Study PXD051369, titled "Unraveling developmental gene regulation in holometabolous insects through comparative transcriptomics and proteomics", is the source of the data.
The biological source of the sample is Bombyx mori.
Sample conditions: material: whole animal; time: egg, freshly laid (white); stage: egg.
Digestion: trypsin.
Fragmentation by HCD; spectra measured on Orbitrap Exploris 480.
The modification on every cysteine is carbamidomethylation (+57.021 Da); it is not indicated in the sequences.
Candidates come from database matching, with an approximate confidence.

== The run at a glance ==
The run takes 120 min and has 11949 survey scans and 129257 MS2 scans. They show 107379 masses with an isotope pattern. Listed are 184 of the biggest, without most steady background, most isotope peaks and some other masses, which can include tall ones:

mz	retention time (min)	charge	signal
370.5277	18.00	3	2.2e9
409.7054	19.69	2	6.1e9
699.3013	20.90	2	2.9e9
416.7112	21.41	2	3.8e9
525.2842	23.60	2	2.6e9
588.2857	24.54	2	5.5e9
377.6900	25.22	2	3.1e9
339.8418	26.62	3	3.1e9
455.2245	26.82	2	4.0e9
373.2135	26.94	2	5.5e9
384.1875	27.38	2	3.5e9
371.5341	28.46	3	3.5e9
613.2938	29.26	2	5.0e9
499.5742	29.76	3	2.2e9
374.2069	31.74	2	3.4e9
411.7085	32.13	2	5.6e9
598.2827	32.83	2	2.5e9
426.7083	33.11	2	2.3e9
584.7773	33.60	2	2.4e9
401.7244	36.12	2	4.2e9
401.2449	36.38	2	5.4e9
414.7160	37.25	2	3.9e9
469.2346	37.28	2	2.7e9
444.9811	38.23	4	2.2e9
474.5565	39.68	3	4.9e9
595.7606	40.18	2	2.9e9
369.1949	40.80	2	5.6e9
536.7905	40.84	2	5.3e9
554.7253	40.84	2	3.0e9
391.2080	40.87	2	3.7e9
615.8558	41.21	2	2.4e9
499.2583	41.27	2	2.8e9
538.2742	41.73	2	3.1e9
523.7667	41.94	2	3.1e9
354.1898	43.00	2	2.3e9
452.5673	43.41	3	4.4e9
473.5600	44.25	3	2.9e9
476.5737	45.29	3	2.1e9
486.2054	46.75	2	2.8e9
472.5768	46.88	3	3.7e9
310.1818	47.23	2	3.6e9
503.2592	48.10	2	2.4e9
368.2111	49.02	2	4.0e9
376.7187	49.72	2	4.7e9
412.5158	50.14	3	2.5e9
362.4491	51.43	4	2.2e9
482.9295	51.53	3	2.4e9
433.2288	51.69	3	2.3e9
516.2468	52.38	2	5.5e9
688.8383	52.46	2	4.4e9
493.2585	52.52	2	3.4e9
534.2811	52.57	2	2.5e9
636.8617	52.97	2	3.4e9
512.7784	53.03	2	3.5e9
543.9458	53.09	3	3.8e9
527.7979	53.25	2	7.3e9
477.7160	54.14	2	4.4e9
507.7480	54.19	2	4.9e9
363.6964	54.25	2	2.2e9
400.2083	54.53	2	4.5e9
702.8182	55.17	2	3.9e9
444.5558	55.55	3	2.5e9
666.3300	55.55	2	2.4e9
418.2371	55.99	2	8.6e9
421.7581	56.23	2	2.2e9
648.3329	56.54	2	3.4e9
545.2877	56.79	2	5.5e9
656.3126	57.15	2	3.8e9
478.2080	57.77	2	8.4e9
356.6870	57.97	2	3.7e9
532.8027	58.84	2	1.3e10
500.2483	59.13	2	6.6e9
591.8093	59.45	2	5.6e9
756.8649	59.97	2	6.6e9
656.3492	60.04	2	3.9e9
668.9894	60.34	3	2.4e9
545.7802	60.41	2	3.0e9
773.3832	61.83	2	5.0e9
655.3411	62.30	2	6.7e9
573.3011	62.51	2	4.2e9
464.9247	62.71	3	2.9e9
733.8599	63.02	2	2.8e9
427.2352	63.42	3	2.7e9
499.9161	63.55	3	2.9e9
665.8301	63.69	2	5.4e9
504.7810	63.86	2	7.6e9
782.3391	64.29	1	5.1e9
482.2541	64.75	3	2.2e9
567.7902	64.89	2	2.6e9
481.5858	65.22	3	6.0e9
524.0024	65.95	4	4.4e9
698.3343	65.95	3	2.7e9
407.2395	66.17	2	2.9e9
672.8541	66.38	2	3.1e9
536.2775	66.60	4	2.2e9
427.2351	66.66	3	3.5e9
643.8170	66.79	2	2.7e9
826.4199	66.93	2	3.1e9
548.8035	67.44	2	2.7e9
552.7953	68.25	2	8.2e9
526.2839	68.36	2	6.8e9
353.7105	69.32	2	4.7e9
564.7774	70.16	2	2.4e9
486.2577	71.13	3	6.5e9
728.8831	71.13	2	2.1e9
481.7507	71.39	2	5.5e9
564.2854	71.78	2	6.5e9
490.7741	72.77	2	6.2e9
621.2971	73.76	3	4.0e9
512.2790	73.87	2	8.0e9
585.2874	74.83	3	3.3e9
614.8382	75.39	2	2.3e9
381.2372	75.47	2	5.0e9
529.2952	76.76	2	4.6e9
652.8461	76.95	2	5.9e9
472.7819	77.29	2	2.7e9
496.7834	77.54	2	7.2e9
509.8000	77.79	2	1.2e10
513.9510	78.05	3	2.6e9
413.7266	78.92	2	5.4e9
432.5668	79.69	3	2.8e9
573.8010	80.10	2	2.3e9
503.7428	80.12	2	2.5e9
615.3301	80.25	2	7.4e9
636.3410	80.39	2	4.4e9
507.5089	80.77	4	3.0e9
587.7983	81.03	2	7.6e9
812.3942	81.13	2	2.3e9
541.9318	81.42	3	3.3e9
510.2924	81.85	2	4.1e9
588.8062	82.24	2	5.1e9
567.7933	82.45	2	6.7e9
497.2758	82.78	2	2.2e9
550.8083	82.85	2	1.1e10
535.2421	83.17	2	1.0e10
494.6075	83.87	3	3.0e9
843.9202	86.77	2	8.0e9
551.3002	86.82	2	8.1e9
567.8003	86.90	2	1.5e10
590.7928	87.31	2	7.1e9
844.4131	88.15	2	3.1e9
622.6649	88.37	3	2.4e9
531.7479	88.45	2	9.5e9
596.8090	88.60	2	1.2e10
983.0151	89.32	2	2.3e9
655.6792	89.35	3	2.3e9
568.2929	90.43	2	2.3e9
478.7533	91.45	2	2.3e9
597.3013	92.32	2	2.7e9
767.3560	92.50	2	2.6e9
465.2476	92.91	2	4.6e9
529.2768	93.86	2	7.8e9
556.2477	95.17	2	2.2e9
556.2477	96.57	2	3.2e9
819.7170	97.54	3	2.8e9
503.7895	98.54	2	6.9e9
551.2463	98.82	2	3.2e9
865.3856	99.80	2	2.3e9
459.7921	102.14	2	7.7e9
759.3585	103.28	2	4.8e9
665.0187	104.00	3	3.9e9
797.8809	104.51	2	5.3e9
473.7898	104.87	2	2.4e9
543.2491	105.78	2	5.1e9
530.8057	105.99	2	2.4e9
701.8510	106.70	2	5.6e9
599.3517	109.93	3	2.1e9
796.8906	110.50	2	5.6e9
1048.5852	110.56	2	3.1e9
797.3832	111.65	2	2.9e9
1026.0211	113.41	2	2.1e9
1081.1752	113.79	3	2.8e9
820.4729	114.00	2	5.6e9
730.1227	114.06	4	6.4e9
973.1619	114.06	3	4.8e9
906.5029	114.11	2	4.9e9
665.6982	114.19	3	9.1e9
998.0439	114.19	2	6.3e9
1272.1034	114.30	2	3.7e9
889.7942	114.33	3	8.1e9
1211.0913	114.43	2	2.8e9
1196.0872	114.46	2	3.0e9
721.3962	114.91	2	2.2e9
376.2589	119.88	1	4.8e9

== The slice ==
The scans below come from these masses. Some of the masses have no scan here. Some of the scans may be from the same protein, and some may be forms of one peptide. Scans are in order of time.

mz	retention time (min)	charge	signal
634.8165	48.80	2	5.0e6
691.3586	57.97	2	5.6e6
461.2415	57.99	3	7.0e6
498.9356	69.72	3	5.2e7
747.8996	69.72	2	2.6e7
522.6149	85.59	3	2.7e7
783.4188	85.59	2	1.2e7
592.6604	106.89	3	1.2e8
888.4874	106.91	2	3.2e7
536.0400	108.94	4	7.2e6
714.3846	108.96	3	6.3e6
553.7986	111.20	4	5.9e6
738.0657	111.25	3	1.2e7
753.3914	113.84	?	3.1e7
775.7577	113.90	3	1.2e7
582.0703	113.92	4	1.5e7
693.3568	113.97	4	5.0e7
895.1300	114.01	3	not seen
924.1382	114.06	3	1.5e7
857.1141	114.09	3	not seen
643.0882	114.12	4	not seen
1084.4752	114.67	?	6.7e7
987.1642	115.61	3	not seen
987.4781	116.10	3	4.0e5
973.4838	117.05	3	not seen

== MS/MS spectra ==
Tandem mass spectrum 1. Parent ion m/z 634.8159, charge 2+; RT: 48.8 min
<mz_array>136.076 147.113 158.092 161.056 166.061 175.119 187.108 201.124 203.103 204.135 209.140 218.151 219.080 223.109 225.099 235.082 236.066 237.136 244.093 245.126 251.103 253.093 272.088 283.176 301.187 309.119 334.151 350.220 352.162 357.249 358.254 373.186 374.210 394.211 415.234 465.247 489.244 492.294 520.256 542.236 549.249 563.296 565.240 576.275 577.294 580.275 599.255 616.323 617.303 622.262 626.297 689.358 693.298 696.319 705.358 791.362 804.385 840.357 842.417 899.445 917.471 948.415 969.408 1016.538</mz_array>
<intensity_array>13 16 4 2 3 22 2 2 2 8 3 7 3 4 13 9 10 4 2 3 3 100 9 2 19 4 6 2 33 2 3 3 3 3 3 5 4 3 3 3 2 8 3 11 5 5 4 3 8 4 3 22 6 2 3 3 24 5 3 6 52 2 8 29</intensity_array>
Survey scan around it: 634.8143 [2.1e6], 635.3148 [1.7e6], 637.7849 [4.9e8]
Matched peaks: 175.12 y1 +R; 489.24 y4 +GQE; 576.28 y5 +S; 689.36 y6 +I; 804.39 y7 +D; 917.47 y8 +L; 1016.54 y9 +V; 253.09 b2 +DH; 352.16 b3 +V; 465.25 b4 +L; 580.28 b5 +D; 158.09 y1-NH3; 235.08 b2-H2O; 334.15 b3-H2O; 225.10 a2; 626.30 prec-NH3++; 201.12 int(IS); 209.14 int(HV-CO); 237.14 int(HV); 350.22 int(HVL)
Leading candidate: DHVLDISGQER 0.99

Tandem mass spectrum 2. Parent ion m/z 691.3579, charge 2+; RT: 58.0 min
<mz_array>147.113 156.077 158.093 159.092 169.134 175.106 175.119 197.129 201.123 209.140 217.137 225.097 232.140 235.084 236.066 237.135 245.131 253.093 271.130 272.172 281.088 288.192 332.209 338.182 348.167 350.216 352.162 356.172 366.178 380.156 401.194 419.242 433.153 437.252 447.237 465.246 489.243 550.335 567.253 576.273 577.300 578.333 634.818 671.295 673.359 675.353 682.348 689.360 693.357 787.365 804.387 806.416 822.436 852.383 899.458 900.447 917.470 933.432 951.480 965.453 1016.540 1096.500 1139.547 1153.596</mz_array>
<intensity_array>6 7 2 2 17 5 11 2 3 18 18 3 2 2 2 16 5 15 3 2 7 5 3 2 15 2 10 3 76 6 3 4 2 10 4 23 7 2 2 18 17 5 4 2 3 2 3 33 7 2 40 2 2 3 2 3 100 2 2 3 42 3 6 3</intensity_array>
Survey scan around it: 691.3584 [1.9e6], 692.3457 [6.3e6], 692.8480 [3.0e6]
Compared with scan 1, this peptide measures about 113.08 Da heavier. Shared peaks include that scan's y1, y4, y5, y6, y7, y8 and y9. Shifted by that mass: scan 1's b2 to 366.18 (b3 here), b3 to 465.25 (b4 here), b4 to 578.33 (b5 here), b5 to 693.36 (b6 here).
Matched peaks: 175.12 y1 +R; 489.24 y4 +GQE; 576.27 y5 +S; 689.36 y6 +I; 804.39 y7 +D; 917.47 y8 +L; 1016.54 y9 +V; 1153.60 y10 +H; 577.30 y10++; 634.82 y11++ +D; 366.18 b3 +IDH; 465.25 b4 +V; 578.33 b5 +L; 693.36 b6 +D; 447.24 b8++ +IS; 158.09 y1-NH3; 787.37 y7-NH3; 899.46 y8-H2O; 900.45 y8-NH3; 348.17 b3-H2O; 675.35 b6-H2O; 201.12 a2; 338.18 a3; 437.25 a4; 550.34 a5; 682.35 prec-H2O++; 209.14 int(HV-CO); 225.10 int(DH-CO); 237.14 int(HV); 253.09 int(DH); 352.16 int(DHV)
Leading candidate: IDHVLDISGQER 0.99

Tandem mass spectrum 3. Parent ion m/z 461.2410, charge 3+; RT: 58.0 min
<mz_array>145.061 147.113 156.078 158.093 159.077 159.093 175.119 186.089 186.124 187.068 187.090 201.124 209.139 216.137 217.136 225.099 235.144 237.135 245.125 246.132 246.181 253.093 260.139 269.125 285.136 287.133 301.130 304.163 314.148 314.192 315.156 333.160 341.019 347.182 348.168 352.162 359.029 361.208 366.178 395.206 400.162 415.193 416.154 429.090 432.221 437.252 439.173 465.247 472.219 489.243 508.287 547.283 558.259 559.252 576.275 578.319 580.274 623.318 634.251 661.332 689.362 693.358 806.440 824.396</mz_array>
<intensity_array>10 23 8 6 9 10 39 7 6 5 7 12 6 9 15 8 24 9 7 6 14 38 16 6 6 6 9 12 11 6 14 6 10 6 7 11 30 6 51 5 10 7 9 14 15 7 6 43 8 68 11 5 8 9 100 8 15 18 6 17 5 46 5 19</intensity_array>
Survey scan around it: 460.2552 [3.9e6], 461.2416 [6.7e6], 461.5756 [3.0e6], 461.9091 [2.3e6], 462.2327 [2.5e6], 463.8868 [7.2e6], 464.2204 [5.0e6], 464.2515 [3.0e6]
The same neutral mass as scan 2, at another charge and at about the same time. The peaks in common include that scan's b3, b4, b6, y1, y4, y5 and y6.
Matched peaks: 175.12 y1 +R; 304.16 y2 +E; 432.22 y3 +Q; 489.24 y4 +G; 245.13 y4++; 576.28 y5 +S; 689.36 y6 +I; 366.18 b3 +IDH; 465.25 b4 +V; 693.36 b6 +LD; 347.18 b6++; 806.44 b7 +I; 158.09 y1-NH3; 287.13 y2-NH3; 415.19 y3-NH3; 472.22 y4-NH3; 558.26 y5-H2O; 559.25 y5-NH3; 348.17 b3-H2O; 201.12 a2; 437.25 a4; 145.06 int(SG); 186.09 int(GQ); 209.14 int(HV-CO); 225.10 int(DH-CO); 237.14 int(HV); 253.09 int(DH); 352.16 int(DHV)
Leading candidate: IDHVLDISGQER 0.99

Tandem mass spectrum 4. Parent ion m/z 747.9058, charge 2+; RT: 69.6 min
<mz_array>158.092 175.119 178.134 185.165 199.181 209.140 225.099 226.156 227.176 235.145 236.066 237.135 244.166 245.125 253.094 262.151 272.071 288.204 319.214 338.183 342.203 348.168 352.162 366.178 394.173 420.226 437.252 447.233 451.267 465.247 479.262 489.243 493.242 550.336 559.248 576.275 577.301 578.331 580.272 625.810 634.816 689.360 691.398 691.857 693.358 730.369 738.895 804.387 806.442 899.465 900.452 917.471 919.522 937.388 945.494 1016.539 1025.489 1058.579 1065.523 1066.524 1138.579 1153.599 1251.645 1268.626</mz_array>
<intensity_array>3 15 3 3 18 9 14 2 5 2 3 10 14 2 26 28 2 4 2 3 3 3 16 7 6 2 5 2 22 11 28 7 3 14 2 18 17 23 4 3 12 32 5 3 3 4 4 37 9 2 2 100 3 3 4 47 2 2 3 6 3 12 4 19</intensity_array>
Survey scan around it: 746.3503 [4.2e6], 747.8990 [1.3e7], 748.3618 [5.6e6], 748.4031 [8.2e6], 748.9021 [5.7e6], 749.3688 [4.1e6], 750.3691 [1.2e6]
Against scan 2, this peptide measures about 113.10 Da heavier. The peaks in common include scan 2's y5, y6, y7, y8, y9, y10, y10++ and y11++. Moved by the same mass: scan 2's b3 to 479.26 (b4 here), b4 to 578.33 (b5 here), b6 to 806.44 (b7 here).
Matched peaks: 175.12 y1 +R; 489.24 y4 +GQE; 576.28 y5 +S; 689.36 y6 +I; 804.39 y7 +D; 917.47 y8 +L; 1016.54 y9 +V; 1153.60 y10 +H; 577.30 y10++; 1268.63 y11 +D; 634.82 y11++; 227.18 b2 +II; 342.20 b3 +D; 479.26 b4 +H; 578.33 b5 +V; 806.44 b7 +LD; 919.52 b8 +I; 158.09 y1-NH3; 559.25 y5-NH3; 899.47 y8-H2O; 900.45 y8-NH3; 625.81 y11-H2O++; 199.18 a2; 451.27 a4; 550.34 a5; 738.90 prec-H2O++; 209.14 int(HV-CO); 225.10 int(DH-CO); 237.14 int(HV); 253.09 int(DH); 352.16 int(DHV); 366.18 int(IDH); 465.25 int(IDHV)
Leading candidate: IIDHVLDISGQER 0.90

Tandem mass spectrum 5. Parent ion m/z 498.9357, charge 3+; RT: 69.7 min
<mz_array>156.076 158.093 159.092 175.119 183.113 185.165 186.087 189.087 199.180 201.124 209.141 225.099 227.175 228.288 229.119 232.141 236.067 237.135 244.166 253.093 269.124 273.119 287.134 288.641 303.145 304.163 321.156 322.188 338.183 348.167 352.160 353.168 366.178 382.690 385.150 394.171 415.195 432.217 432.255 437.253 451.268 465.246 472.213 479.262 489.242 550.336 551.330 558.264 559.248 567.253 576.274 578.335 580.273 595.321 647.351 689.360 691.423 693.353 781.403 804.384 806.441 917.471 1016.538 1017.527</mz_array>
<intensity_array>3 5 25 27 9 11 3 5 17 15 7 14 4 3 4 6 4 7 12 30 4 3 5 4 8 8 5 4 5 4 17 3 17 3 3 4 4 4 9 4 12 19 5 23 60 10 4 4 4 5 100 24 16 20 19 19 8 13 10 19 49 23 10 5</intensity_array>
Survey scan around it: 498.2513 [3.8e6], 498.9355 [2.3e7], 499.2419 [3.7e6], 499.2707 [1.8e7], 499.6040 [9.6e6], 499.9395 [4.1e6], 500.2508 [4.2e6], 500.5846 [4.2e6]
The same neutral mass as scan 4, in a different charge state and at about the same time. Shared peaks include that scan's b7, y1, y4, y5, y6, y7, y8 and y9.
Matched peaks: 175.12 y1 +R; 304.16 y2 +E; 432.22 y3 +Q; 489.24 y4 +G; 576.27 y5 +S; 288.64 y5++; 689.36 y6 +I; 804.38 y7 +D; 917.47 y8 +L; 1016.54 y9 +V; 227.18 b2 +II; 479.26 b4 +DH; 578.34 b5 +V; 806.44 b7 +LD; 158.09 y1-NH3; 287.13 y2-NH3; 415.20 y3-NH3; 472.21 y4-NH3; 558.26 y5-H2O; 559.25 y5-NH3; 199.18 a2; 451.27 a4; 550.34 a5; 183.11 int(IS-H2O); 186.09 int(GQ); 201.12 int(IS); 209.14 int(HV-CO); 225.10 int(DH-CO); 229.12 int(ID); 237.14 int(HV); 253.09 int(DH); 273.12 int(SGQ); 352.16 int(DHV); 366.18 int(IDH); 465.25 int(IDHV)
Leading candidate: IIDHVLDISGQER 0.99

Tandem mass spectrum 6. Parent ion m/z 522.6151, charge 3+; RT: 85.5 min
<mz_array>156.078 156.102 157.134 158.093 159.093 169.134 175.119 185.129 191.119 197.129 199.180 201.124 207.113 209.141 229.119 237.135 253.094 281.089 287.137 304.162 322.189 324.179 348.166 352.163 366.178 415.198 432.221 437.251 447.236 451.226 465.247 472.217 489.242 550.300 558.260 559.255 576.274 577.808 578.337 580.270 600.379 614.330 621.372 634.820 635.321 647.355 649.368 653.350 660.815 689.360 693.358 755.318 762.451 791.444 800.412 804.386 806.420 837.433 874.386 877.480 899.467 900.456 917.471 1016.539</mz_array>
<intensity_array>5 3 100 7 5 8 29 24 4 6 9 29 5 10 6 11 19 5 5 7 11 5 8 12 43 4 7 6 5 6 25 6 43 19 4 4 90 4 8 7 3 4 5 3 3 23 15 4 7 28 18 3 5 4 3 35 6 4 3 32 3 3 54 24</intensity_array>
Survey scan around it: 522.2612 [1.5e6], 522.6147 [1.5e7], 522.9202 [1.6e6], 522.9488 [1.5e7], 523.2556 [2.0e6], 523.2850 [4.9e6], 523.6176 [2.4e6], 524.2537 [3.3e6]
Against scan 4, this peptide measures about 71.03 Da heavier. The peaks in common include scan 4's y1, y4, y5, y6, y7, y8, y9 and y11++. Shifted by that mass: that scan's b4 to 550.30 (b5 here), b5 to 649.37 (b6 here), b7 to 877.48 (b8 here).
Matched peaks: 175.12 y1 +R; 304.16 y2 +E; 432.22 y3 +Q; 489.24 y4 +G; 576.27 y5 +S; 689.36 y6 +I; 804.39 y7 +D; 917.47 y8 +L; 1016.54 y9 +V; 634.82 y11++ +DH; 185.13 b2 +AI; 550.30 b5 +IDH; 649.37 b6 +V; 762.45 b7 +L; 877.48 b8 +D; 158.09 y1-NH3; 287.14 y2-NH3; 415.20 y3-NH3; 472.22 y4-NH3; 558.26 y5-H2O; 899.47 y8-H2O; 157.13 a2; 621.37 a6; 201.12 int(IS); 209.14 int(HV-CO); 229.12 int(ID); 237.14 int(HV); 253.09 int(DH); 352.16 int(DHV); 366.18 int(IDH); 465.25 int(IDHV); 635.32 y11++ isotope
Leading candidate: AIIDHVLDISGQER 0.99

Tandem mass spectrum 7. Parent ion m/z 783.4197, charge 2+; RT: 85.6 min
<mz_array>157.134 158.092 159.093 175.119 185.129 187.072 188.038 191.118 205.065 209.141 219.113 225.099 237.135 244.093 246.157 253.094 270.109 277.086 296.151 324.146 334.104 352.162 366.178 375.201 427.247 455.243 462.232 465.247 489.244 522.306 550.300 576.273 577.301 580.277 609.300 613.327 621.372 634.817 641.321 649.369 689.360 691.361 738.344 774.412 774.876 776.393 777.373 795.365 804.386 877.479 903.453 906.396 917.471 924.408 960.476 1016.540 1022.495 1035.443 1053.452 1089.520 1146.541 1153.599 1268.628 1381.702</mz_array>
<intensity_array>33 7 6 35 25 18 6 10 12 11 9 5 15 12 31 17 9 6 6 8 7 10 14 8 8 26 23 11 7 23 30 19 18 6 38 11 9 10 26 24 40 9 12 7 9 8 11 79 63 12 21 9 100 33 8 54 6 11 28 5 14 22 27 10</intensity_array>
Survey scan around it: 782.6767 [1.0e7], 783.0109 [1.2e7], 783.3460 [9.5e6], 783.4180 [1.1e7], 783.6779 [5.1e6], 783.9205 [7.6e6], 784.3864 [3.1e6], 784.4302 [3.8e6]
The same neutral mass as scan 6, in a different charge state and at about the same time. The peaks in common include that scan's y1, y4, y5, y6, y7, y8, y9 and y11++.
Matched peaks: 175.12 y1 +R; 489.24 y4 +GQE; 576.27 y5 +S; 689.36 y6 +I; 804.39 y7 +D; 917.47 y8 +L; 1016.54 y9 +V; 1153.60 y10 +H; 577.30 y10++; 1268.63 y11 +D; 634.82 y11++; 1381.70 y12 +I; 691.36 y12++; 185.13 b2 +AI; 550.30 b5 +IDH; 649.37 b6 +V; 877.48 b8 +LD; 158.09 y1-NH3; 157.13 a2; 522.31 a5; 621.37 a6; 774.41 prec-H2O++; 209.14 int(HV-CO); 225.10 int(DH-CO); 237.14 int(HV); 253.09 int(DH); 352.16 int(DHV); 366.18 int(IDH); 465.25 int(IDHV)
Leading candidate: AIIDHVLDISGQER 0.99

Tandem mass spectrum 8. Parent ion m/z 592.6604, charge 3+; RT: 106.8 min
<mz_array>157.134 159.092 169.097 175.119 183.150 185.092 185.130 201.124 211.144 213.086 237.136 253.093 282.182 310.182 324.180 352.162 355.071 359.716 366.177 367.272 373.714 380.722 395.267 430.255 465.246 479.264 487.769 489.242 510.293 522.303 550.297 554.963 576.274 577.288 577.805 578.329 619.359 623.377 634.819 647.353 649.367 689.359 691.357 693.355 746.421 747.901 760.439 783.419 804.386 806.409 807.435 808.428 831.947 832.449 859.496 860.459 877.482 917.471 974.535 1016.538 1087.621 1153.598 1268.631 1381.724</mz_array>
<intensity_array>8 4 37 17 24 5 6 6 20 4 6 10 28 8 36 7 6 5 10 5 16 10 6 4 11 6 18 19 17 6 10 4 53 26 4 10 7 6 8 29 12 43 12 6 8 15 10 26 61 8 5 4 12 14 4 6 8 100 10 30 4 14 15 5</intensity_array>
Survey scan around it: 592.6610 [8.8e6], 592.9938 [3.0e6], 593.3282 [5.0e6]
Against scan 7, this peptide measures about 210.13 Da heavier. Shared peaks include scan 7's y6, y7, y8, y9, y10, y11, y11++ and y12++. Shifted by that mass: scan 7's b2 to 395.27 (b4 here), b5 to 760.44 (b7 here), b8 to 1087.62 (b10 here).
Matched peaks: 175.12 y1 +R; 489.24 y4 +GQE; 576.27 y5 +S; 689.36 y6 +I; 804.39 y7 +D; 917.47 y8 +L; 1016.54 y9 +V; 1153.60 y10 +H; 1268.63 y11 +D; 634.82 y11++; 691.36 y12++ +I; 747.90 y13++ +I; 783.42 y14++ +A; 831.95 y15++ +P; 554.96 y15+++; 211.14 b2 +LP; 282.18 b3 +A; 395.27 b4 +I; 623.38 b6 +ID; 760.44 b7 +H; 380.72 b7++; 430.26 b8++ +V; 1087.62 b10 +LD; 183.15 a2; 367.27 a4; 157.13 int(AI-CO); 169.10 int(PA); 185.13 int(AI); 201.12 int(IS); 237.14 int(HV); 253.09 int(DH); 352.16 int(DHV); 366.18 int(IDH); 465.25 int(IDHV); 479.26 int(IIDH); 510.29 int(PAIID); 647.35 int(PAIIDH); 832.45 y15++ isotope
Leading candidate: LPAIIDHVLDISGQER 0.99

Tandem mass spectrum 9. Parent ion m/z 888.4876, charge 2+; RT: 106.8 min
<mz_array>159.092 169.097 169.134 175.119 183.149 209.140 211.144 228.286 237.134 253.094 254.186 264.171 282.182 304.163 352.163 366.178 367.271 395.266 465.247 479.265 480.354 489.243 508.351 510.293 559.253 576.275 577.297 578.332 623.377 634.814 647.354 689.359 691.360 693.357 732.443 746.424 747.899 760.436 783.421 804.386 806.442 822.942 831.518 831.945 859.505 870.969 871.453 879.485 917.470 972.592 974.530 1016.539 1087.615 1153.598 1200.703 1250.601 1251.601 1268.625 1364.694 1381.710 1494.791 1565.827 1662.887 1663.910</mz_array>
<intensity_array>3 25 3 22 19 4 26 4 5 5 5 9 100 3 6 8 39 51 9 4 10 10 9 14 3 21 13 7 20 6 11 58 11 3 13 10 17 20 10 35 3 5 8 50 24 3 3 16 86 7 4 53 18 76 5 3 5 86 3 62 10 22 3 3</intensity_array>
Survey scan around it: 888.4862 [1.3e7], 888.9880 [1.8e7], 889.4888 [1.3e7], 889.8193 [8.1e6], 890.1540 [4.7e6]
The same neutral mass as scan 8, at another charge and at about the same time. Shared peaks include that scan's y9, y10, y11, y11++, y12++, y13++, y14++ and y15++.
Matched peaks: 175.12 y1 +R; 304.16 y2 +E; 489.24 y4 +GQ; 576.28 y5 +S; 689.36 y6 +I; 804.39 y7 +D; 917.47 y8 +L; 1016.54 y9 +V; 1153.60 y10 +H; 577.30 y10++; 1268.63 y11 +D; 634.81 y11++; 1381.71 y12 +I; 691.36 y12++; 1494.79 y13 +I; 747.90 y13++; 1565.83 y14 +A; 783.42 y14++; 1662.89 y15 +P; 831.95 y15++; 211.14 b2 +LP; 282.18 b3 +A; 395.27 b4 +I; 508.35 b5 +I; 623.38 b6 +D; 760.44 b7 +H; 859.51 b8 +V; 972.59 b9 +L; 1087.62 b10 +D; 1200.70 b11 +I; 559.25 y5-NH3; 1251.60 y11-NH3; 1364.69 y12-NH3; 822.94 y15-H2O++; 264.17 b3-H2O; 183.15 a2; 254.19 a3; 367.27 a4; 480.35 a5; 732.44 a7; 879.49 prec-H2O++; 169.10 int(PA); 209.14 int(HV-CO); 237.13 int(HV); 253.09 int(DH); 352.16 int(DHV); 366.18 int(IDH); 465.25 int(IDHV); 479.27 int(IIDH); 510.29 int(PAIID); 647.35 int(PAIIDH)
Leading candidate: LPAIIDHVLDISGQER 0.99

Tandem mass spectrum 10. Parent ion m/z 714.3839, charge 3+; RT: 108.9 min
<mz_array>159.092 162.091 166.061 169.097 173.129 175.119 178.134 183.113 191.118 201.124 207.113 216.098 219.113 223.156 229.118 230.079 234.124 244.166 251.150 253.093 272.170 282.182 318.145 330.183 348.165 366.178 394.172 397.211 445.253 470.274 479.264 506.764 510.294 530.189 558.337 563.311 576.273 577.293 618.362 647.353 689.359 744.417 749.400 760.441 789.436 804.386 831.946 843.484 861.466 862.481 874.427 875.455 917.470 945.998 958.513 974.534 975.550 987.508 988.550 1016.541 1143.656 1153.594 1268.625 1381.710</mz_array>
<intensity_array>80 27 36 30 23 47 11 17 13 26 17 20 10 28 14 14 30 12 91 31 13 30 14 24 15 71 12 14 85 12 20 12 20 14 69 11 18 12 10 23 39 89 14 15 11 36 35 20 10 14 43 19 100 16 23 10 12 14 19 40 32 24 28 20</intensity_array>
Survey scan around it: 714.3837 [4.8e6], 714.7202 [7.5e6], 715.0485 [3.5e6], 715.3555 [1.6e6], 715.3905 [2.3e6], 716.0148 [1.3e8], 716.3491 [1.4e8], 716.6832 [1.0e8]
Relative to scan 9, this peptide measures about 365.17 Da heavier. Recurring here: that scan's y6, y7, y8, y9, y10, y11, y12 and y15++. Shifted by that mass: that scan's b3 to 647.35 (b6 here), b4 to 760.44 (b7 here), b6 to 988.55 (b9 here).
Matched peaks: 175.12 y1 +R; 576.27 y5; 689.36 y6 +I; 804.39 y7 +D; 917.47 y8 +L; 1016.54 y9 +V; 1153.59 y10 +H; 1268.63 y11 +D; 1381.71 y12 +I; 831.95 y15++ +PAI; 946.00 y17++ +DL; 251.15 b2 +LH; 366.18 b3 +D; 479.26 b4 +L; 647.35 b6 +PA; 760.44 b7 +I; 988.55 b9 +ID; 563.31 b10++ +H; 348.17 b3-H2O; 223.16 a2; 169.10 int(PA); 173.13 int(IS-CO); 183.11 int(IS-H2O); 201.12 int(IS); 229.12 int(DL); 253.09 int(HD); 282.18 int(LPA); 397.21 int(DLPA); 510.29 int(PAIID)
Leading candidate: LHDLPAIIDHVLDISGQER 0.99

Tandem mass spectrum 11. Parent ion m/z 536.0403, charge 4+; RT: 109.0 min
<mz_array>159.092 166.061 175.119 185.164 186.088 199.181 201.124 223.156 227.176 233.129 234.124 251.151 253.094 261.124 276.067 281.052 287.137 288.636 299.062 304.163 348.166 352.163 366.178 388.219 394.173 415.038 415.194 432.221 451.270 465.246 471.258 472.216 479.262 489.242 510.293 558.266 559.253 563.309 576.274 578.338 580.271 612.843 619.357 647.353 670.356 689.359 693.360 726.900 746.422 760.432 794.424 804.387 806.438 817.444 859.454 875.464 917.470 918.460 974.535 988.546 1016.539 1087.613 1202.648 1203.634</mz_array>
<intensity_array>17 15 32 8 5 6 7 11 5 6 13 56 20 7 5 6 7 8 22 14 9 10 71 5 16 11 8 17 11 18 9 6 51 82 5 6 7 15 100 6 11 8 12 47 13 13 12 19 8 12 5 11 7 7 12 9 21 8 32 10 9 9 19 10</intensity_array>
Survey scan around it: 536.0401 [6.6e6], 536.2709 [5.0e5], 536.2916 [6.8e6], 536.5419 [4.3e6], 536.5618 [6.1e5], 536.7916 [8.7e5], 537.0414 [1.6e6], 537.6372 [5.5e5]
Same neutral mass as scan 10, at another charge and at about the same time. The peaks in common include scan 10's b9, b10++, y1, y5, y6, y7, y8 and y9.
Matched peaks: 175.12 y1 +R; 304.16 y2 +E; 432.22 y3 +Q; 489.24 y4 +G; 576.27 y5 +S; 689.36 y6 +I; 804.39 y7 +D; 917.47 y8 +L; 1016.54 y9 +V; 251.15 b2 +LH; 366.18 b3 +D; 479.26 b4 +L; 647.35 b6 +PA; 760.43 b7 +I; 988.55 b9 +ID; 563.31 b10++ +H; 612.84 b11++ +V; 726.90 b13++ +LD; 287.14 y2-NH3; 415.19 y3-NH3; 472.22 y4-NH3; 558.27 y5-H2O; 559.25 y5-NH3; 348.17 b3-H2O; 223.16 a2; 451.27 a4; 619.36 a6; 186.09 int(GQ); 199.18 int(II-CO); 201.12 int(IS); 227.18 int(II); 253.09 int(HD); 352.16 int(DHV); 465.25 int(IDHV); 510.29 int(PAIID)
Leading candidate: LHDLPAIIDHVLDISGQER 0.99

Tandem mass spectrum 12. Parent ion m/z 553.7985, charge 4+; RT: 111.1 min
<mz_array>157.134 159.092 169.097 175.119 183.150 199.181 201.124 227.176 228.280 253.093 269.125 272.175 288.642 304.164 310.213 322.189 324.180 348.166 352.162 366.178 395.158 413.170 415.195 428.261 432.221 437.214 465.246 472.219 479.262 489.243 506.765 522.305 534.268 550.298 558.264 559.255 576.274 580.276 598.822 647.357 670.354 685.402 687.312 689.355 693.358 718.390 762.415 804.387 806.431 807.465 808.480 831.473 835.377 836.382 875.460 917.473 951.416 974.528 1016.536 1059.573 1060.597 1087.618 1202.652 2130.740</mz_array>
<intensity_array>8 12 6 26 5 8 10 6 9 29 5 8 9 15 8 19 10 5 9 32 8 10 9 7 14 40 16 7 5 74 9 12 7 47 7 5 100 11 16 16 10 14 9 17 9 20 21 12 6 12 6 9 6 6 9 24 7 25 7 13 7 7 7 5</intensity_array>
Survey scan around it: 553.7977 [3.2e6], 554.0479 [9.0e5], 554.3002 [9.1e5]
Relative to scan 11, this peptide measures about 71.03 Da heavier. The peaks in common include scan 11's y2, y3, y4, y5, y6, y7, y8 and y9. Shifted by that mass: that scan's b2 to 322.19 (b3 here), b3 to 437.21 (b4 here), b4 to 550.30 (b5 here), b6 to 718.39 (b7 here), b7 to 831.47 (b8 here).
Matched peaks: 175.12 y1 +R; 304.16 y2 +E; 432.22 y3 +Q; 489.24 y4 +G; 576.27 y5 +S; 288.64 y5++; 689.36 y6 +I; 804.39 y7 +D; 917.47 y8 +L; 1016.54 y9 +V; 322.19 b3 +ALH; 437.21 b4 +D; 550.30 b5 +L; 647.36 b6 +P; 324.18 b6++; 718.39 b7 +A; 831.47 b8 +I; 1059.57 b10 +ID; 598.82 b11++ +H; 762.42 b14++ +VLD; 415.20 y3-NH3; 472.22 y4-NH3; 558.26 y5-H2O; 559.26 y5-NH3; 157.13 a2; 522.31 a5; 169.10 int(PA); 199.18 int(II-CO); 201.12 int(IS); 227.18 int(II); 253.09 int(HD); 352.16 int(DHV); 366.18 int(LHD); 465.25 int(IDHV); 479.26 int(LHDL)
Leading candidate: ALHDLPAIIDHVLDISGQER 0.99

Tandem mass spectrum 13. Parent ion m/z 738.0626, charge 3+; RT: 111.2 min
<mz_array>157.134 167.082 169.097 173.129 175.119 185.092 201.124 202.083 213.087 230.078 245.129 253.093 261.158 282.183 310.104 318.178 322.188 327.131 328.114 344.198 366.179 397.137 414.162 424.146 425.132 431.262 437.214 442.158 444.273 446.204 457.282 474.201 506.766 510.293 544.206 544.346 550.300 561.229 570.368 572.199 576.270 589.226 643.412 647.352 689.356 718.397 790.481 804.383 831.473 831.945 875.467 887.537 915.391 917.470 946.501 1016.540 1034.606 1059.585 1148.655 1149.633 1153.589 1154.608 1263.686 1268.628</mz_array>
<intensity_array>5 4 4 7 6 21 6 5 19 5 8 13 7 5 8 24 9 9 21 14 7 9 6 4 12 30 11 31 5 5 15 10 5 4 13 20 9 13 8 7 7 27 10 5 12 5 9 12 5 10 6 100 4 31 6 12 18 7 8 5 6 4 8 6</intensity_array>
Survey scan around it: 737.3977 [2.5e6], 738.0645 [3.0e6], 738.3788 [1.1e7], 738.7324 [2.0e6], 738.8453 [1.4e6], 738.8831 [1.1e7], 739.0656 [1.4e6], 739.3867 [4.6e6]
Same neutral mass as scan 12, in a different charge state and at about the same time. Recurring here: scan 12's b8, b10, y1, y5, y6, y7, y8 and y9.
Matched peaks: 175.12 y1 +R; 576.27 y5; 689.36 y6 +I; 804.38 y7 +D; 917.47 y8 +L; 1016.54 y9 +V; 1153.59 y10 +H; 1268.63 y11 +D; 831.95 y15++; 322.19 b3 +ALH; 437.21 b4 +D; 550.30 b5 +L; 647.35 b6 +P; 831.47 b8 +AI; 1059.59 b10 +ID; 946.50 b18-NH3++; 157.13 a2; 282.18 int(LPA); 366.18 int(LHD); 510.29 int(PAIID)
Leading candidate: ALHDLPAIIDHVLDISGQER 0.99

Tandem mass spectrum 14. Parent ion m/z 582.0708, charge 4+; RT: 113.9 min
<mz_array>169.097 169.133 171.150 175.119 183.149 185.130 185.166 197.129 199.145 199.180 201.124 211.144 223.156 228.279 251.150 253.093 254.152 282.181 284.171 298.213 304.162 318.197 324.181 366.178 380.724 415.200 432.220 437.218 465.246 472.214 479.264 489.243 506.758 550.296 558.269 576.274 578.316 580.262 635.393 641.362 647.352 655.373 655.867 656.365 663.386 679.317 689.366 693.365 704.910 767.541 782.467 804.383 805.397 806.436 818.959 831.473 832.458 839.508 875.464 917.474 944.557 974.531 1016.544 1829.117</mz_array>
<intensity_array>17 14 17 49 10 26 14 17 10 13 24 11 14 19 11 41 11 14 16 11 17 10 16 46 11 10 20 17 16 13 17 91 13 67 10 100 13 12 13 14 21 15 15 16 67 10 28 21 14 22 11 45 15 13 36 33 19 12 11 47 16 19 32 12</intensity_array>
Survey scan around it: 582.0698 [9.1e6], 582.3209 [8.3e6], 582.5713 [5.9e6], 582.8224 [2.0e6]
Relative to scan 13, this peptide measures about 113.09 Da heavier. The peaks in common include that scan's y1, y5, y6, y7, y8 and y9. Moved by the same mass: that scan's b4 to 550.30 (b5 here), b5 to 663.39 (b6 here), b8 to 944.56 (b9 here).
Matched peaks: 175.12 y1 +R; 304.16 y2 +E; 432.22 y3 +Q; 489.24 y4 +G; 576.27 y5 +S; 689.37 y6 +I; 804.38 y7 +D; 917.47 y8 +L; 1016.54 y9 +V; 185.13 b2 +IA; 298.21 b3 +L; 550.30 b5 +HD; 663.39 b6 +L; 380.72 b7++ +P; 831.47 b8 +A; 944.56 b9 +I; 655.37 b12++ +IDH; 704.91 b13++ +V; 818.96 b15++ +LD; 415.20 y3-NH3; 472.21 y4-NH3; 558.27 y5-H2O; 635.39 a6; 169.10 int(PA); 183.15 int(LP-CO); 201.12 int(IS); 211.14 int(LP); 223.16 int(LH-CO); 251.15 int(LH); 253.09 int(HD); 282.18 int(LPA); 366.18 int(LHD); 437.22 int(ALHD); 465.25 int(IDHV); 479.26 int(LHDL); 647.35 int(PAIIDH)
Leading candidate: IALHDLPAIIDHVLDISGQER 0.99

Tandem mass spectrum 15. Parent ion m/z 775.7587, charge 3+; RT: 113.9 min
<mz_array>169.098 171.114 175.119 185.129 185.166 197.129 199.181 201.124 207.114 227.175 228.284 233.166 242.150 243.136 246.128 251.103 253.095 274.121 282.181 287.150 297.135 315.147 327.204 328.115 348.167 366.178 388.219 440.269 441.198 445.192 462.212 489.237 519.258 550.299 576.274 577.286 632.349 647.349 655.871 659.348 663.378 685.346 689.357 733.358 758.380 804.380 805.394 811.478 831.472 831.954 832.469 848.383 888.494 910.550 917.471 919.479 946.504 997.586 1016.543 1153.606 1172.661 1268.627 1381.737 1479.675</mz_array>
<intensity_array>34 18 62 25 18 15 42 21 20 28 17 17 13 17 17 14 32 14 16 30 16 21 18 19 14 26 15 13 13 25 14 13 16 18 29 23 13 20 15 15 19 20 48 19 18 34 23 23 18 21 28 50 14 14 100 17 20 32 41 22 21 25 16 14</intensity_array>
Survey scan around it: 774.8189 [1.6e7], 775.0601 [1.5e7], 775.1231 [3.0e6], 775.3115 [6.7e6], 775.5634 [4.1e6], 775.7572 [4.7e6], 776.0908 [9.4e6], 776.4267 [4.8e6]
The same neutral mass as scan 14, at another charge and at about the same time. The peaks in common include scan 14's b8, y1, y4, y5, y6, y7, y8 and y9.
Matched peaks: 175.12 y1 +R; 489.24 y4 +GQE; 576.27 y5 +S; 689.36 y6 +I; 804.38 y7 +D; 917.47 y8 +L; 1016.54 y9 +V; 1153.61 y10 +H; 1268.63 y11 +D; 831.95 y15++; 888.49 y16++ +L; 185.13 b2 +IA; 550.30 b5 +LHD; 663.38 b6 +L; 831.47 b8 +PA; 1172.66 b11 +IID; 282.18 int(LPA); 366.18 int(LHD); 647.35 int(PAIIDH)
Leading candidate: IALHDLPAIIDHVLDISGQER 0.99

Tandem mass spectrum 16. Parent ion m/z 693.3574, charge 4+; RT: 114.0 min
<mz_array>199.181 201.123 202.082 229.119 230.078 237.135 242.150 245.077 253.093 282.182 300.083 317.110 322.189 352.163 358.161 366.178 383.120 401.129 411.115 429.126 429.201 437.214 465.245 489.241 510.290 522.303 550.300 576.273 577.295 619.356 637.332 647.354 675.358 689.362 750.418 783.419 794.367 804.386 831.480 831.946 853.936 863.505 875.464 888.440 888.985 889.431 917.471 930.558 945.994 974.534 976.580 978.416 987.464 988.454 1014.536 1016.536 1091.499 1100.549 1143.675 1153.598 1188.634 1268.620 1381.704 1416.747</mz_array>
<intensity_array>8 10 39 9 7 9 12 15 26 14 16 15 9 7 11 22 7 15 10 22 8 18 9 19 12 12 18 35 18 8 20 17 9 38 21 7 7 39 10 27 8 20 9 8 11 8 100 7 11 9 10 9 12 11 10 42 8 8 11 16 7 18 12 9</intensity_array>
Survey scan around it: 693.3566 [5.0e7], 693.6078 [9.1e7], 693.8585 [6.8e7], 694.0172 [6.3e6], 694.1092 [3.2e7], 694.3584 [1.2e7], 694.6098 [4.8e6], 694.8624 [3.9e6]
Compared with scan 15, the neutral mass is about 445.15 Da heavier. The peaks in common include that scan's y5, y6, y7, y8, y9, y10, y11 and y15++.
Matched peaks: 489.24 y4; 576.27 y5 +S; 689.36 y6 +I; 804.39 y7 +D; 917.47 y8 +L; 1016.54 y9 +V; 1153.60 y10 +H; 1268.62 y11 +D; 1381.70 y12 +I; 783.42 y14++ +AI; 831.95 y15++ +P; 945.99 y17++ +DL; 1014.54 y18++ +H; 202.08 b2 +SN; 317.11 b3 +D; 300.08 b3-NH3; 429.13 b4-NH3; 978.42 b9-NH3; 1091.50 b10-NH3; 201.12 int(IS); 229.12 int(DL); 230.08 int(ND); 237.14 int(HV); 245.08 int(DE); 253.09 int(HD); 282.18 int(LPA); 322.19 int(ALH); 352.16 int(DHV); 358.16 int(DEI); 366.18 int(LHD); 429.20 int(DEIA); 437.21 int(ALHD); 465.25 int(IDHV); 510.29 int(PAIID); 647.35 int(PAIIDH)
Leading candidate: SNDEIALHDLPAIIDHVLDISGQER 0.99

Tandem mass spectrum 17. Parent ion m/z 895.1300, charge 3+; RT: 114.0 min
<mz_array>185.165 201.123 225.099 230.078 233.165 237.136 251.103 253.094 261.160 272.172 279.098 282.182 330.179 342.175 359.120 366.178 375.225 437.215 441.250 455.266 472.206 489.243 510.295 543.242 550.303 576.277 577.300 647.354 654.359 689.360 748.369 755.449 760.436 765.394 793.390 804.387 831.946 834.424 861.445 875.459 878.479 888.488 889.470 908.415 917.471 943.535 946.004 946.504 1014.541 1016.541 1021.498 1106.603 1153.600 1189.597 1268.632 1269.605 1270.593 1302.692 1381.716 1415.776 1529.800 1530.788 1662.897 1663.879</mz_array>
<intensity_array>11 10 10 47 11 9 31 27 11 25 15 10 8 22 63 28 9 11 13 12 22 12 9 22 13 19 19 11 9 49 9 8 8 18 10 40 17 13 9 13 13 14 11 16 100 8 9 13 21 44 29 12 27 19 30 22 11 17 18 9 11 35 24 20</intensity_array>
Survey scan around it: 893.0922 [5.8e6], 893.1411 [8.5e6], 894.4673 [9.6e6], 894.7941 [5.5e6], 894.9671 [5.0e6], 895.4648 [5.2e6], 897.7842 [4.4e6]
Against scan 16, the neutral mass is about 87.03 Da lighter. The peaks in common include scan 16's y8, y9, y10, y11, y12, y15++, y17++ and y18++. Moved by the same mass: scan 16's b3 to 230.08 (b2 here).
Matched peaks: 489.24 y4; 576.28 y5 +S; 689.36 y6 +I; 804.39 y7 +D; 917.47 y8 +L; 1016.54 y9 +V; 1153.60 y10 +H; 577.30 y10++; 1268.63 y11 +D; 1381.72 y12 +I; 1662.90 y15 +PAI; 831.95 y15++; 888.49 y16++ +L; 946.00 y17++ +D; 1014.54 y18++ +H; 1106.60 y20++ +AL; 230.08 b2 +ND; 359.12 b3 +E; 472.21 b4 +I; 543.24 b5 +A; 793.39 b7 +LH; 908.42 b8 +D; 1021.50 b9 +L; 1189.60 b11 +PA; 1530.79 b14 +IID; 834.42 b15++ +H; 765.39 a7; 201.12 int(IS); 225.10 int(HD-CO); 237.14 int(HV); 253.09 int(HD); 282.18 int(LPA); 366.18 int(LHD); 437.22 int(ALHD); 510.30 int(PAIID); 647.35 int(PAIIDH); 946.50 y17++ isotope
Leading candidate: NDEIALHDLPAIIDHVLDISGQER 0.99

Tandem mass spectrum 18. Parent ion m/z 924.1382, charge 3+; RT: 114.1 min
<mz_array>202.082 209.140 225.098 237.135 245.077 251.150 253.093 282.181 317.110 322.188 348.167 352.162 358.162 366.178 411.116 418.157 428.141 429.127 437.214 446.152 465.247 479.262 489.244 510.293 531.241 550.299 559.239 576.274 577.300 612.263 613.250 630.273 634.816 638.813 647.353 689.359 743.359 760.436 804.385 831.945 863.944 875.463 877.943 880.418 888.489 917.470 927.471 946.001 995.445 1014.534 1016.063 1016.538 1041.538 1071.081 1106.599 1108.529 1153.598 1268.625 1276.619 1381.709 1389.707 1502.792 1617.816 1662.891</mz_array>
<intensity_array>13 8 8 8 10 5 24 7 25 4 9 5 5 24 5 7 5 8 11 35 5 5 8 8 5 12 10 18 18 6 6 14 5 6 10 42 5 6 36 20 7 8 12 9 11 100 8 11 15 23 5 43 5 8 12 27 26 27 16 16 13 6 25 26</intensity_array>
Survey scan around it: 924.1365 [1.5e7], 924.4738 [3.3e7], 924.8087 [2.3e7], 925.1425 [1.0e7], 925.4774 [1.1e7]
The same neutral mass as scan 16, in a different charge state and at about the same time. Recurring here: that scan's y8, y9, y10, y11, y12, y15++, y17++ and y18++.
Matched peaks: 489.24 y4; 576.27 y5 +S; 689.36 y6 +I; 804.39 y7 +D; 917.47 y8 +L; 1016.54 y9 +V; 1153.60 y10 +H; 577.30 y10++; 1268.63 y11 +D; 634.82 y11++; 1381.71 y12 +I; 1662.89 y15 +PAI; 831.95 y15++; 888.49 y16++ +L; 946.00 y17++ +D; 1014.53 y18++ +H; 1071.08 y19++ +L; 1106.60 y20++ +A; 202.08 b2 +SN; 317.11 b3 +D; 446.15 b4 +E; 559.24 b5 +I; 630.27 b6 +A; 743.36 b7 +L; 880.42 b8 +H; 995.45 b9 +D; 1108.53 b10 +L; 1276.62 b12 +PA; 638.81 b12++; 1389.71 b13 +I; 1502.79 b14 +I; 1617.82 b15 +D; 877.94 b16++ +H; 927.47 b17++ +V; 1041.54 b19++ +LD; 428.14 b4-H2O; 429.13 b4-NH3; 612.26 b6-H2O; 613.25 b6-NH3; 418.16 a4; 531.24 a5; 209.14 int(HV-CO); 225.10 int(HD-CO); 237.14 int(HV); 245.08 int(DE); 251.15 int(LH); 253.09 int(HD); 282.18 int(LPA); 322.19 int(ALH); 352.16 int(DHV); 358.16 int(DEI); 366.18 int(LHD); 437.21 int(ALHD); 465.25 int(IDHV); 479.26 int(LHDL); 510.29 int(PAIID); 647.35 int(PAIIDH)
Leading candidate: SNDEIALHDLPAIIDHVLDISGQER 0.99

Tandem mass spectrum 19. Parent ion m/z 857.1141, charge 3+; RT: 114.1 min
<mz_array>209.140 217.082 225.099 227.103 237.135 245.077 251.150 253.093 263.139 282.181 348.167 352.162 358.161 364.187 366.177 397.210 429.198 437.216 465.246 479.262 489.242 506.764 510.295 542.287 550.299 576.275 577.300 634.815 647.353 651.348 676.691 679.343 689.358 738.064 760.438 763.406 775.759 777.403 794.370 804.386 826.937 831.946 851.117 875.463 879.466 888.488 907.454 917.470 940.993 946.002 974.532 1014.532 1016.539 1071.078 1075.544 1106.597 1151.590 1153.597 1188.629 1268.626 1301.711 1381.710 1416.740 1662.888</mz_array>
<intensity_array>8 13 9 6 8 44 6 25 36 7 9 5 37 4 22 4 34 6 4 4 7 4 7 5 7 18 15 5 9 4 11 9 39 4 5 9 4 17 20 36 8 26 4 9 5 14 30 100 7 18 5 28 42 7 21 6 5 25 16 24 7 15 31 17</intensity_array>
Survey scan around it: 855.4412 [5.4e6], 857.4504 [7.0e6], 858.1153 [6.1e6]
Against scan 17, the neutral mass is about 114.05 Da lighter. Shared peaks include that scan's y11, y12, y15, y15++, y16++, y17++, y18++ and y20++. Moved by the same mass: that scan's b3 to 245.08 (b2 here), b4 to 358.16 (b3 here), b5 to 429.20 (b4 here), b7 to 679.34 (b6 here), b8 to 794.37 (b7 here).
Matched peaks: 489.24 y4; 576.28 y5 +S; 689.36 y6 +I; 804.39 y7 +D; 917.47 y8 +L; 1016.54 y9 +V; 1153.60 y10 +H; 577.30 y10++; 1268.63 y11 +D; 634.82 y11++; 1381.71 y12 +I; 1662.89 y15 +PAI; 831.95 y15++; 888.49 y16++ +L; 946.00 y17++ +D; 1014.53 y18++ +H; 1071.08 y19++ +L; 1106.60 y20++ +A; 738.06 y20+++; 775.76 y21+++ +I; 245.08 b2 +DE; 358.16 b3 +I; 429.20 b4 +A; 542.29 b5 +L; 679.34 b6 +H; 794.37 b7 +D; 907.45 b8 +L; 1075.54 b10 +PA; 1188.63 b11 +I; 1301.71 b12 +I; 1416.74 b13 +D; 777.40 b14++ +H; 826.94 b15++ +V; 940.99 b17++ +LD; 217.08 a2; 651.35 a6; 851.12 prec-H2O+++; 209.14 int(HV-CO); 225.10 int(HD-CO); 237.14 int(HV); 251.15 int(LH); 253.09 int(HD); 282.18 int(LPA); 352.16 int(DHV); 366.18 int(LHD); 397.21 int(DLPA); 437.22 int(ALHD); 465.25 int(IDHV); 479.26 int(LHDL); 510.30 int(PAIID); 647.35 int(PAIIDH)
Leading candidate: DEIALHDLPAIIDHVLDISGQER 0.99

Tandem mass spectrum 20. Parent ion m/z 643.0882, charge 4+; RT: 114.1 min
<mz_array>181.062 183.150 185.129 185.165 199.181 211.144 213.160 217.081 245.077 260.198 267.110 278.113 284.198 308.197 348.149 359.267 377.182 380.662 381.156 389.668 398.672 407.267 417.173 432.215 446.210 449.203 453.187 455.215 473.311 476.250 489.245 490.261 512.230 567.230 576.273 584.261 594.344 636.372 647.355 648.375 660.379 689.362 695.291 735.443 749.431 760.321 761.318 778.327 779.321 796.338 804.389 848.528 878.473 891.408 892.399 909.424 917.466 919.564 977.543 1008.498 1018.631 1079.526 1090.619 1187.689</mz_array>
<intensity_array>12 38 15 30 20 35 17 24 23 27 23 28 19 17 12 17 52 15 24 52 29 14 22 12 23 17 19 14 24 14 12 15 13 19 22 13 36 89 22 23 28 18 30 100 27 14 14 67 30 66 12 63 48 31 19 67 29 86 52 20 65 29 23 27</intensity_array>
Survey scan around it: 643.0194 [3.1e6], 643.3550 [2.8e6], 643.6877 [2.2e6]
The same neutral mass as scan 19, in a different charge state and at about the same time. Recurring here: scan 19's b2, y4, y5, y6, y7 and y8.
Matched peaks: 432.22 y3 +QER; 489.25 y4 +G; 576.27 y5 +S; 689.36 y6 +I; 804.39 y7 +D; 917.47 y8 +L; 245.08 b2 +DE; 217.08 a2
Leading candidate: DEIALHDLPAIIDHVLDISGQER 0.90

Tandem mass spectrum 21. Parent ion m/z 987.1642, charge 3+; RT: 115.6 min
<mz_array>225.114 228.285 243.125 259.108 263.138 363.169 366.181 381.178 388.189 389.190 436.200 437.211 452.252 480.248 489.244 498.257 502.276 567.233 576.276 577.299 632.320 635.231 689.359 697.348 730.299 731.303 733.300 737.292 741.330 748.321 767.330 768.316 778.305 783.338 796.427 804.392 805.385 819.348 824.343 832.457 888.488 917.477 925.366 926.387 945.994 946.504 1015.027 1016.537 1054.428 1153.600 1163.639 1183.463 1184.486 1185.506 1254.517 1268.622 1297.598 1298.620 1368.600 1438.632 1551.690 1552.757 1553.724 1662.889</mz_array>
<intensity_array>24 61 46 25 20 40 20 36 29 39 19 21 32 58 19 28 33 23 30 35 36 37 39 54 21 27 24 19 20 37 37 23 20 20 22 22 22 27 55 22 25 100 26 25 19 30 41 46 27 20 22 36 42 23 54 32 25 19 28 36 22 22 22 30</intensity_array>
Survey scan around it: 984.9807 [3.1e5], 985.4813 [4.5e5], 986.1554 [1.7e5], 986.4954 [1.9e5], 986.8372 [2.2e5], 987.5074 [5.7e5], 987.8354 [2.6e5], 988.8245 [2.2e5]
Against scan 16, the neutral mass is about 189.07 Da heavier. Shared peaks include scan 16's y5, y6, y7, y8, y9, y10, y11 and y17++.
Matched peaks: 489.24 y4; 576.28 y5 +S; 689.36 y6 +I; 804.39 y7 +D; 917.48 y8 +L; 1016.54 y9 +V; 1153.60 y10 +H; 577.30 y10++; 1268.62 y11 +D; 1662.89 y15; 888.49 y16++ +L; 945.99 y17++ +D; 635.23 b5; 748.32 b6 +I; 819.35 b7 +A; 1297.60 b11; 259.11 b2-H2O; 730.30 b6-H2O; 363.17 a3; 366.18 int(LHD); 946.50 y17++ isotope
Leading candidate: [Acetyl]-FSNDEIALHDLPAIIDHVLDISGQER 0.90

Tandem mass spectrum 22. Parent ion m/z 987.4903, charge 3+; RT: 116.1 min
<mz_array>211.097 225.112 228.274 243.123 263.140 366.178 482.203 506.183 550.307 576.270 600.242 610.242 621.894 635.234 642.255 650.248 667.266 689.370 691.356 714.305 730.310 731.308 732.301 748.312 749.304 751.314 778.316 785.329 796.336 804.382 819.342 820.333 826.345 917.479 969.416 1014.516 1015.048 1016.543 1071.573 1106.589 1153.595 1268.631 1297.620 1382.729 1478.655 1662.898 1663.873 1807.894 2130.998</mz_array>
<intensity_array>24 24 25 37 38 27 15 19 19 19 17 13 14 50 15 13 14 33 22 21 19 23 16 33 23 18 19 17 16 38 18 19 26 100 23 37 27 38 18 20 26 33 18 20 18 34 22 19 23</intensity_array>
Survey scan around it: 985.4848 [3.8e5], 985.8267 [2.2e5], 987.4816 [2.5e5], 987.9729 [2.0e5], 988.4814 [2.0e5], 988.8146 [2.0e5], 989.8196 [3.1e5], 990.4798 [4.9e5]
Matched peaks: 576.27 y5; 689.37 y6 +I; 804.38 y7 +D; 917.48 y8 +L; 1016.54 y9 +V; 1153.60 y10 +H; 1268.63 y11 +D; 691.36 y12++ +I; 1662.90 y15 +PAI; 1014.52 y18++ +HDL; 1106.59 y20++ +AL; 749.30 b6; 820.33 b7 +A; 1807.89 b16; 731.31 b6-H2O; 366.18 int(LHD)
Leading candidate: [Carbamyl]-FSNDEIALHDLPAIIDHVLDISGQER 0.30

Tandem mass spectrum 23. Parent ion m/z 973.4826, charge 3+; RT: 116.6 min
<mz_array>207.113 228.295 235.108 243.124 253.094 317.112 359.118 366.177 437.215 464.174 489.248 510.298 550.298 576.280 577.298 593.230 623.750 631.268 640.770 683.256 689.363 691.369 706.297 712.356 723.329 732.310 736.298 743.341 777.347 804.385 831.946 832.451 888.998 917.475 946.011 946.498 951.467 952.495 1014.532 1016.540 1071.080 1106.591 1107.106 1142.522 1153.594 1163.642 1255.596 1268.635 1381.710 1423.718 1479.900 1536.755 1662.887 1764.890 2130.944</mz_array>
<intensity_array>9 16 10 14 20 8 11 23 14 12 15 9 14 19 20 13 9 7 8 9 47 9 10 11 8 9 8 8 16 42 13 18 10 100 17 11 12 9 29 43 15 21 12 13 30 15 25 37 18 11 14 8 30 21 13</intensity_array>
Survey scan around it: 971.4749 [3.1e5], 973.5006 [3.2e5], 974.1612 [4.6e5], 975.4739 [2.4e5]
Matched peaks: 489.25 y4; 576.28 y5 +S; 689.36 y6 +I; 804.39 y7 +D; 917.48 y8 +L; 1016.54 y9 +V; 1153.59 y10 +H; 577.30 y10++; 1268.64 y11 +D; 1381.71 y12 +I; 691.37 y12++; 1662.89 y15 +PAI; 831.95 y15++; 946.01 y17++ +DL; 1014.53 y18++ +H; 1071.08 y19++ +L; 1106.59 y20++ +A; 235.11 b2 +FS; 464.17 b4 +ND; 593.23 b5 +E; 706.30 b6 +I; 777.35 b7 +A; 1142.52 b10 +LHD; 1255.60 b11 +L; 712.36 b13++ +PA; 1536.76 b14 +I; 1764.89 b16 +ID; 951.47 b17++ +H; 207.11 a2; 253.09 int(HD); 317.11 int(SND); 359.12 int(NDE); 366.18 int(LHD); 437.22 int(ALHD); 510.30 int(PAIID); 832.45 y15++ isotope
Leading candidate: FSNDEIALHDLPAIIDHVLDISGQER with an M+1 precursor 0.40

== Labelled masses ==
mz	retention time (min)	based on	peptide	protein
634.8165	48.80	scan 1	DHVLDISGQER	Egg-specific protein (Q17219)
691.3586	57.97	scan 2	IDHVLDISGQER	Egg-specific protein (Q17219)
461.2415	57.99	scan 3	IDHVLDISGQER	Egg-specific protein (Q17219)
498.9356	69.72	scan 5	IIDHVLDISGQER	Egg-specific protein (Q17219)
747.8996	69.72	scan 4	IIDHVLDISGQER	Egg-specific protein (Q17219)
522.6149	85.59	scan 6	AIIDHVLDISGQER	Egg-specific protein (Q17219)
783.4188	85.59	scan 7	AIIDHVLDISGQER	Egg-specific protein (Q17219)
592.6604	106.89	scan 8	LPAIIDHVLDISGQER	Egg-specific protein (Q17219)
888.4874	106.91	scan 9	LPAIIDHVLDISGQER	Egg-specific protein (Q17219)
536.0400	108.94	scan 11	LHDLPAIIDHVLDISGQER	Egg-specific protein (Q17219)
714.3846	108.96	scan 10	LHDLPAIIDHVLDISGQER	Egg-specific protein (Q17219)
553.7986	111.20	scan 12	ALHDLPAIIDHVLDISGQER	Egg-specific protein (Q17219)
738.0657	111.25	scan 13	ALHDLPAIIDHVLDISGQER	Egg-specific protein (Q17219)
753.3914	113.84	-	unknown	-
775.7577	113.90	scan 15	IALHDLPAIIDHVLDISGQER	Egg-specific protein (Q17219)
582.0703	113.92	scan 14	IALHDLPAIIDHVLDISGQER	Egg-specific protein (Q17219)
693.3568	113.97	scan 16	SNDEIALHDLPAIIDHVLDISGQER	Egg-specific protein (Q17219)
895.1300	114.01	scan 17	NDEIALHDLPAIIDHVLDISGQER	Egg-specific protein (Q17219)
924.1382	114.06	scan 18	SNDEIALHDLPAIIDHVLDISGQER	Egg-specific protein (Q17219)
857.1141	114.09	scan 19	DEIALHDLPAIIDHVLDISGQER	Egg-specific protein (Q17219)
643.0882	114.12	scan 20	DEIALHDLPAIIDHVLDISGQER	Egg-specific protein (Q17219)
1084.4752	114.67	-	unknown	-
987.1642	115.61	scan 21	[Acetyl]-FSNDEIALHDLPAIIDHVLDISGQER	Egg-specific protein (Q17219)
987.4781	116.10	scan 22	[Carbamyl]-FSNDEIALHDLPAIIDHVLDISGQER (only a guess)	Egg-specific protein (Q17219), if the peptide is right
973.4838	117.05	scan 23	FSNDEIALHDLPAIIDHVLDISGQER with an M+1 precursor (only a guess)	Egg-specific protein (Q17219), if the peptide is right

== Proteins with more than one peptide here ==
- Scans 1, 2, 3, 4, 5, 6, 7, 8, 9, 10, 11, 12, 13, 14, 15, 16, 17, 18, 19, 20 and 21: 12 peptides of Egg-specific protein (693022, Q17219). These scans cover residues 296-321 of its 559 residues. Scans 22 and 23 may belong here too.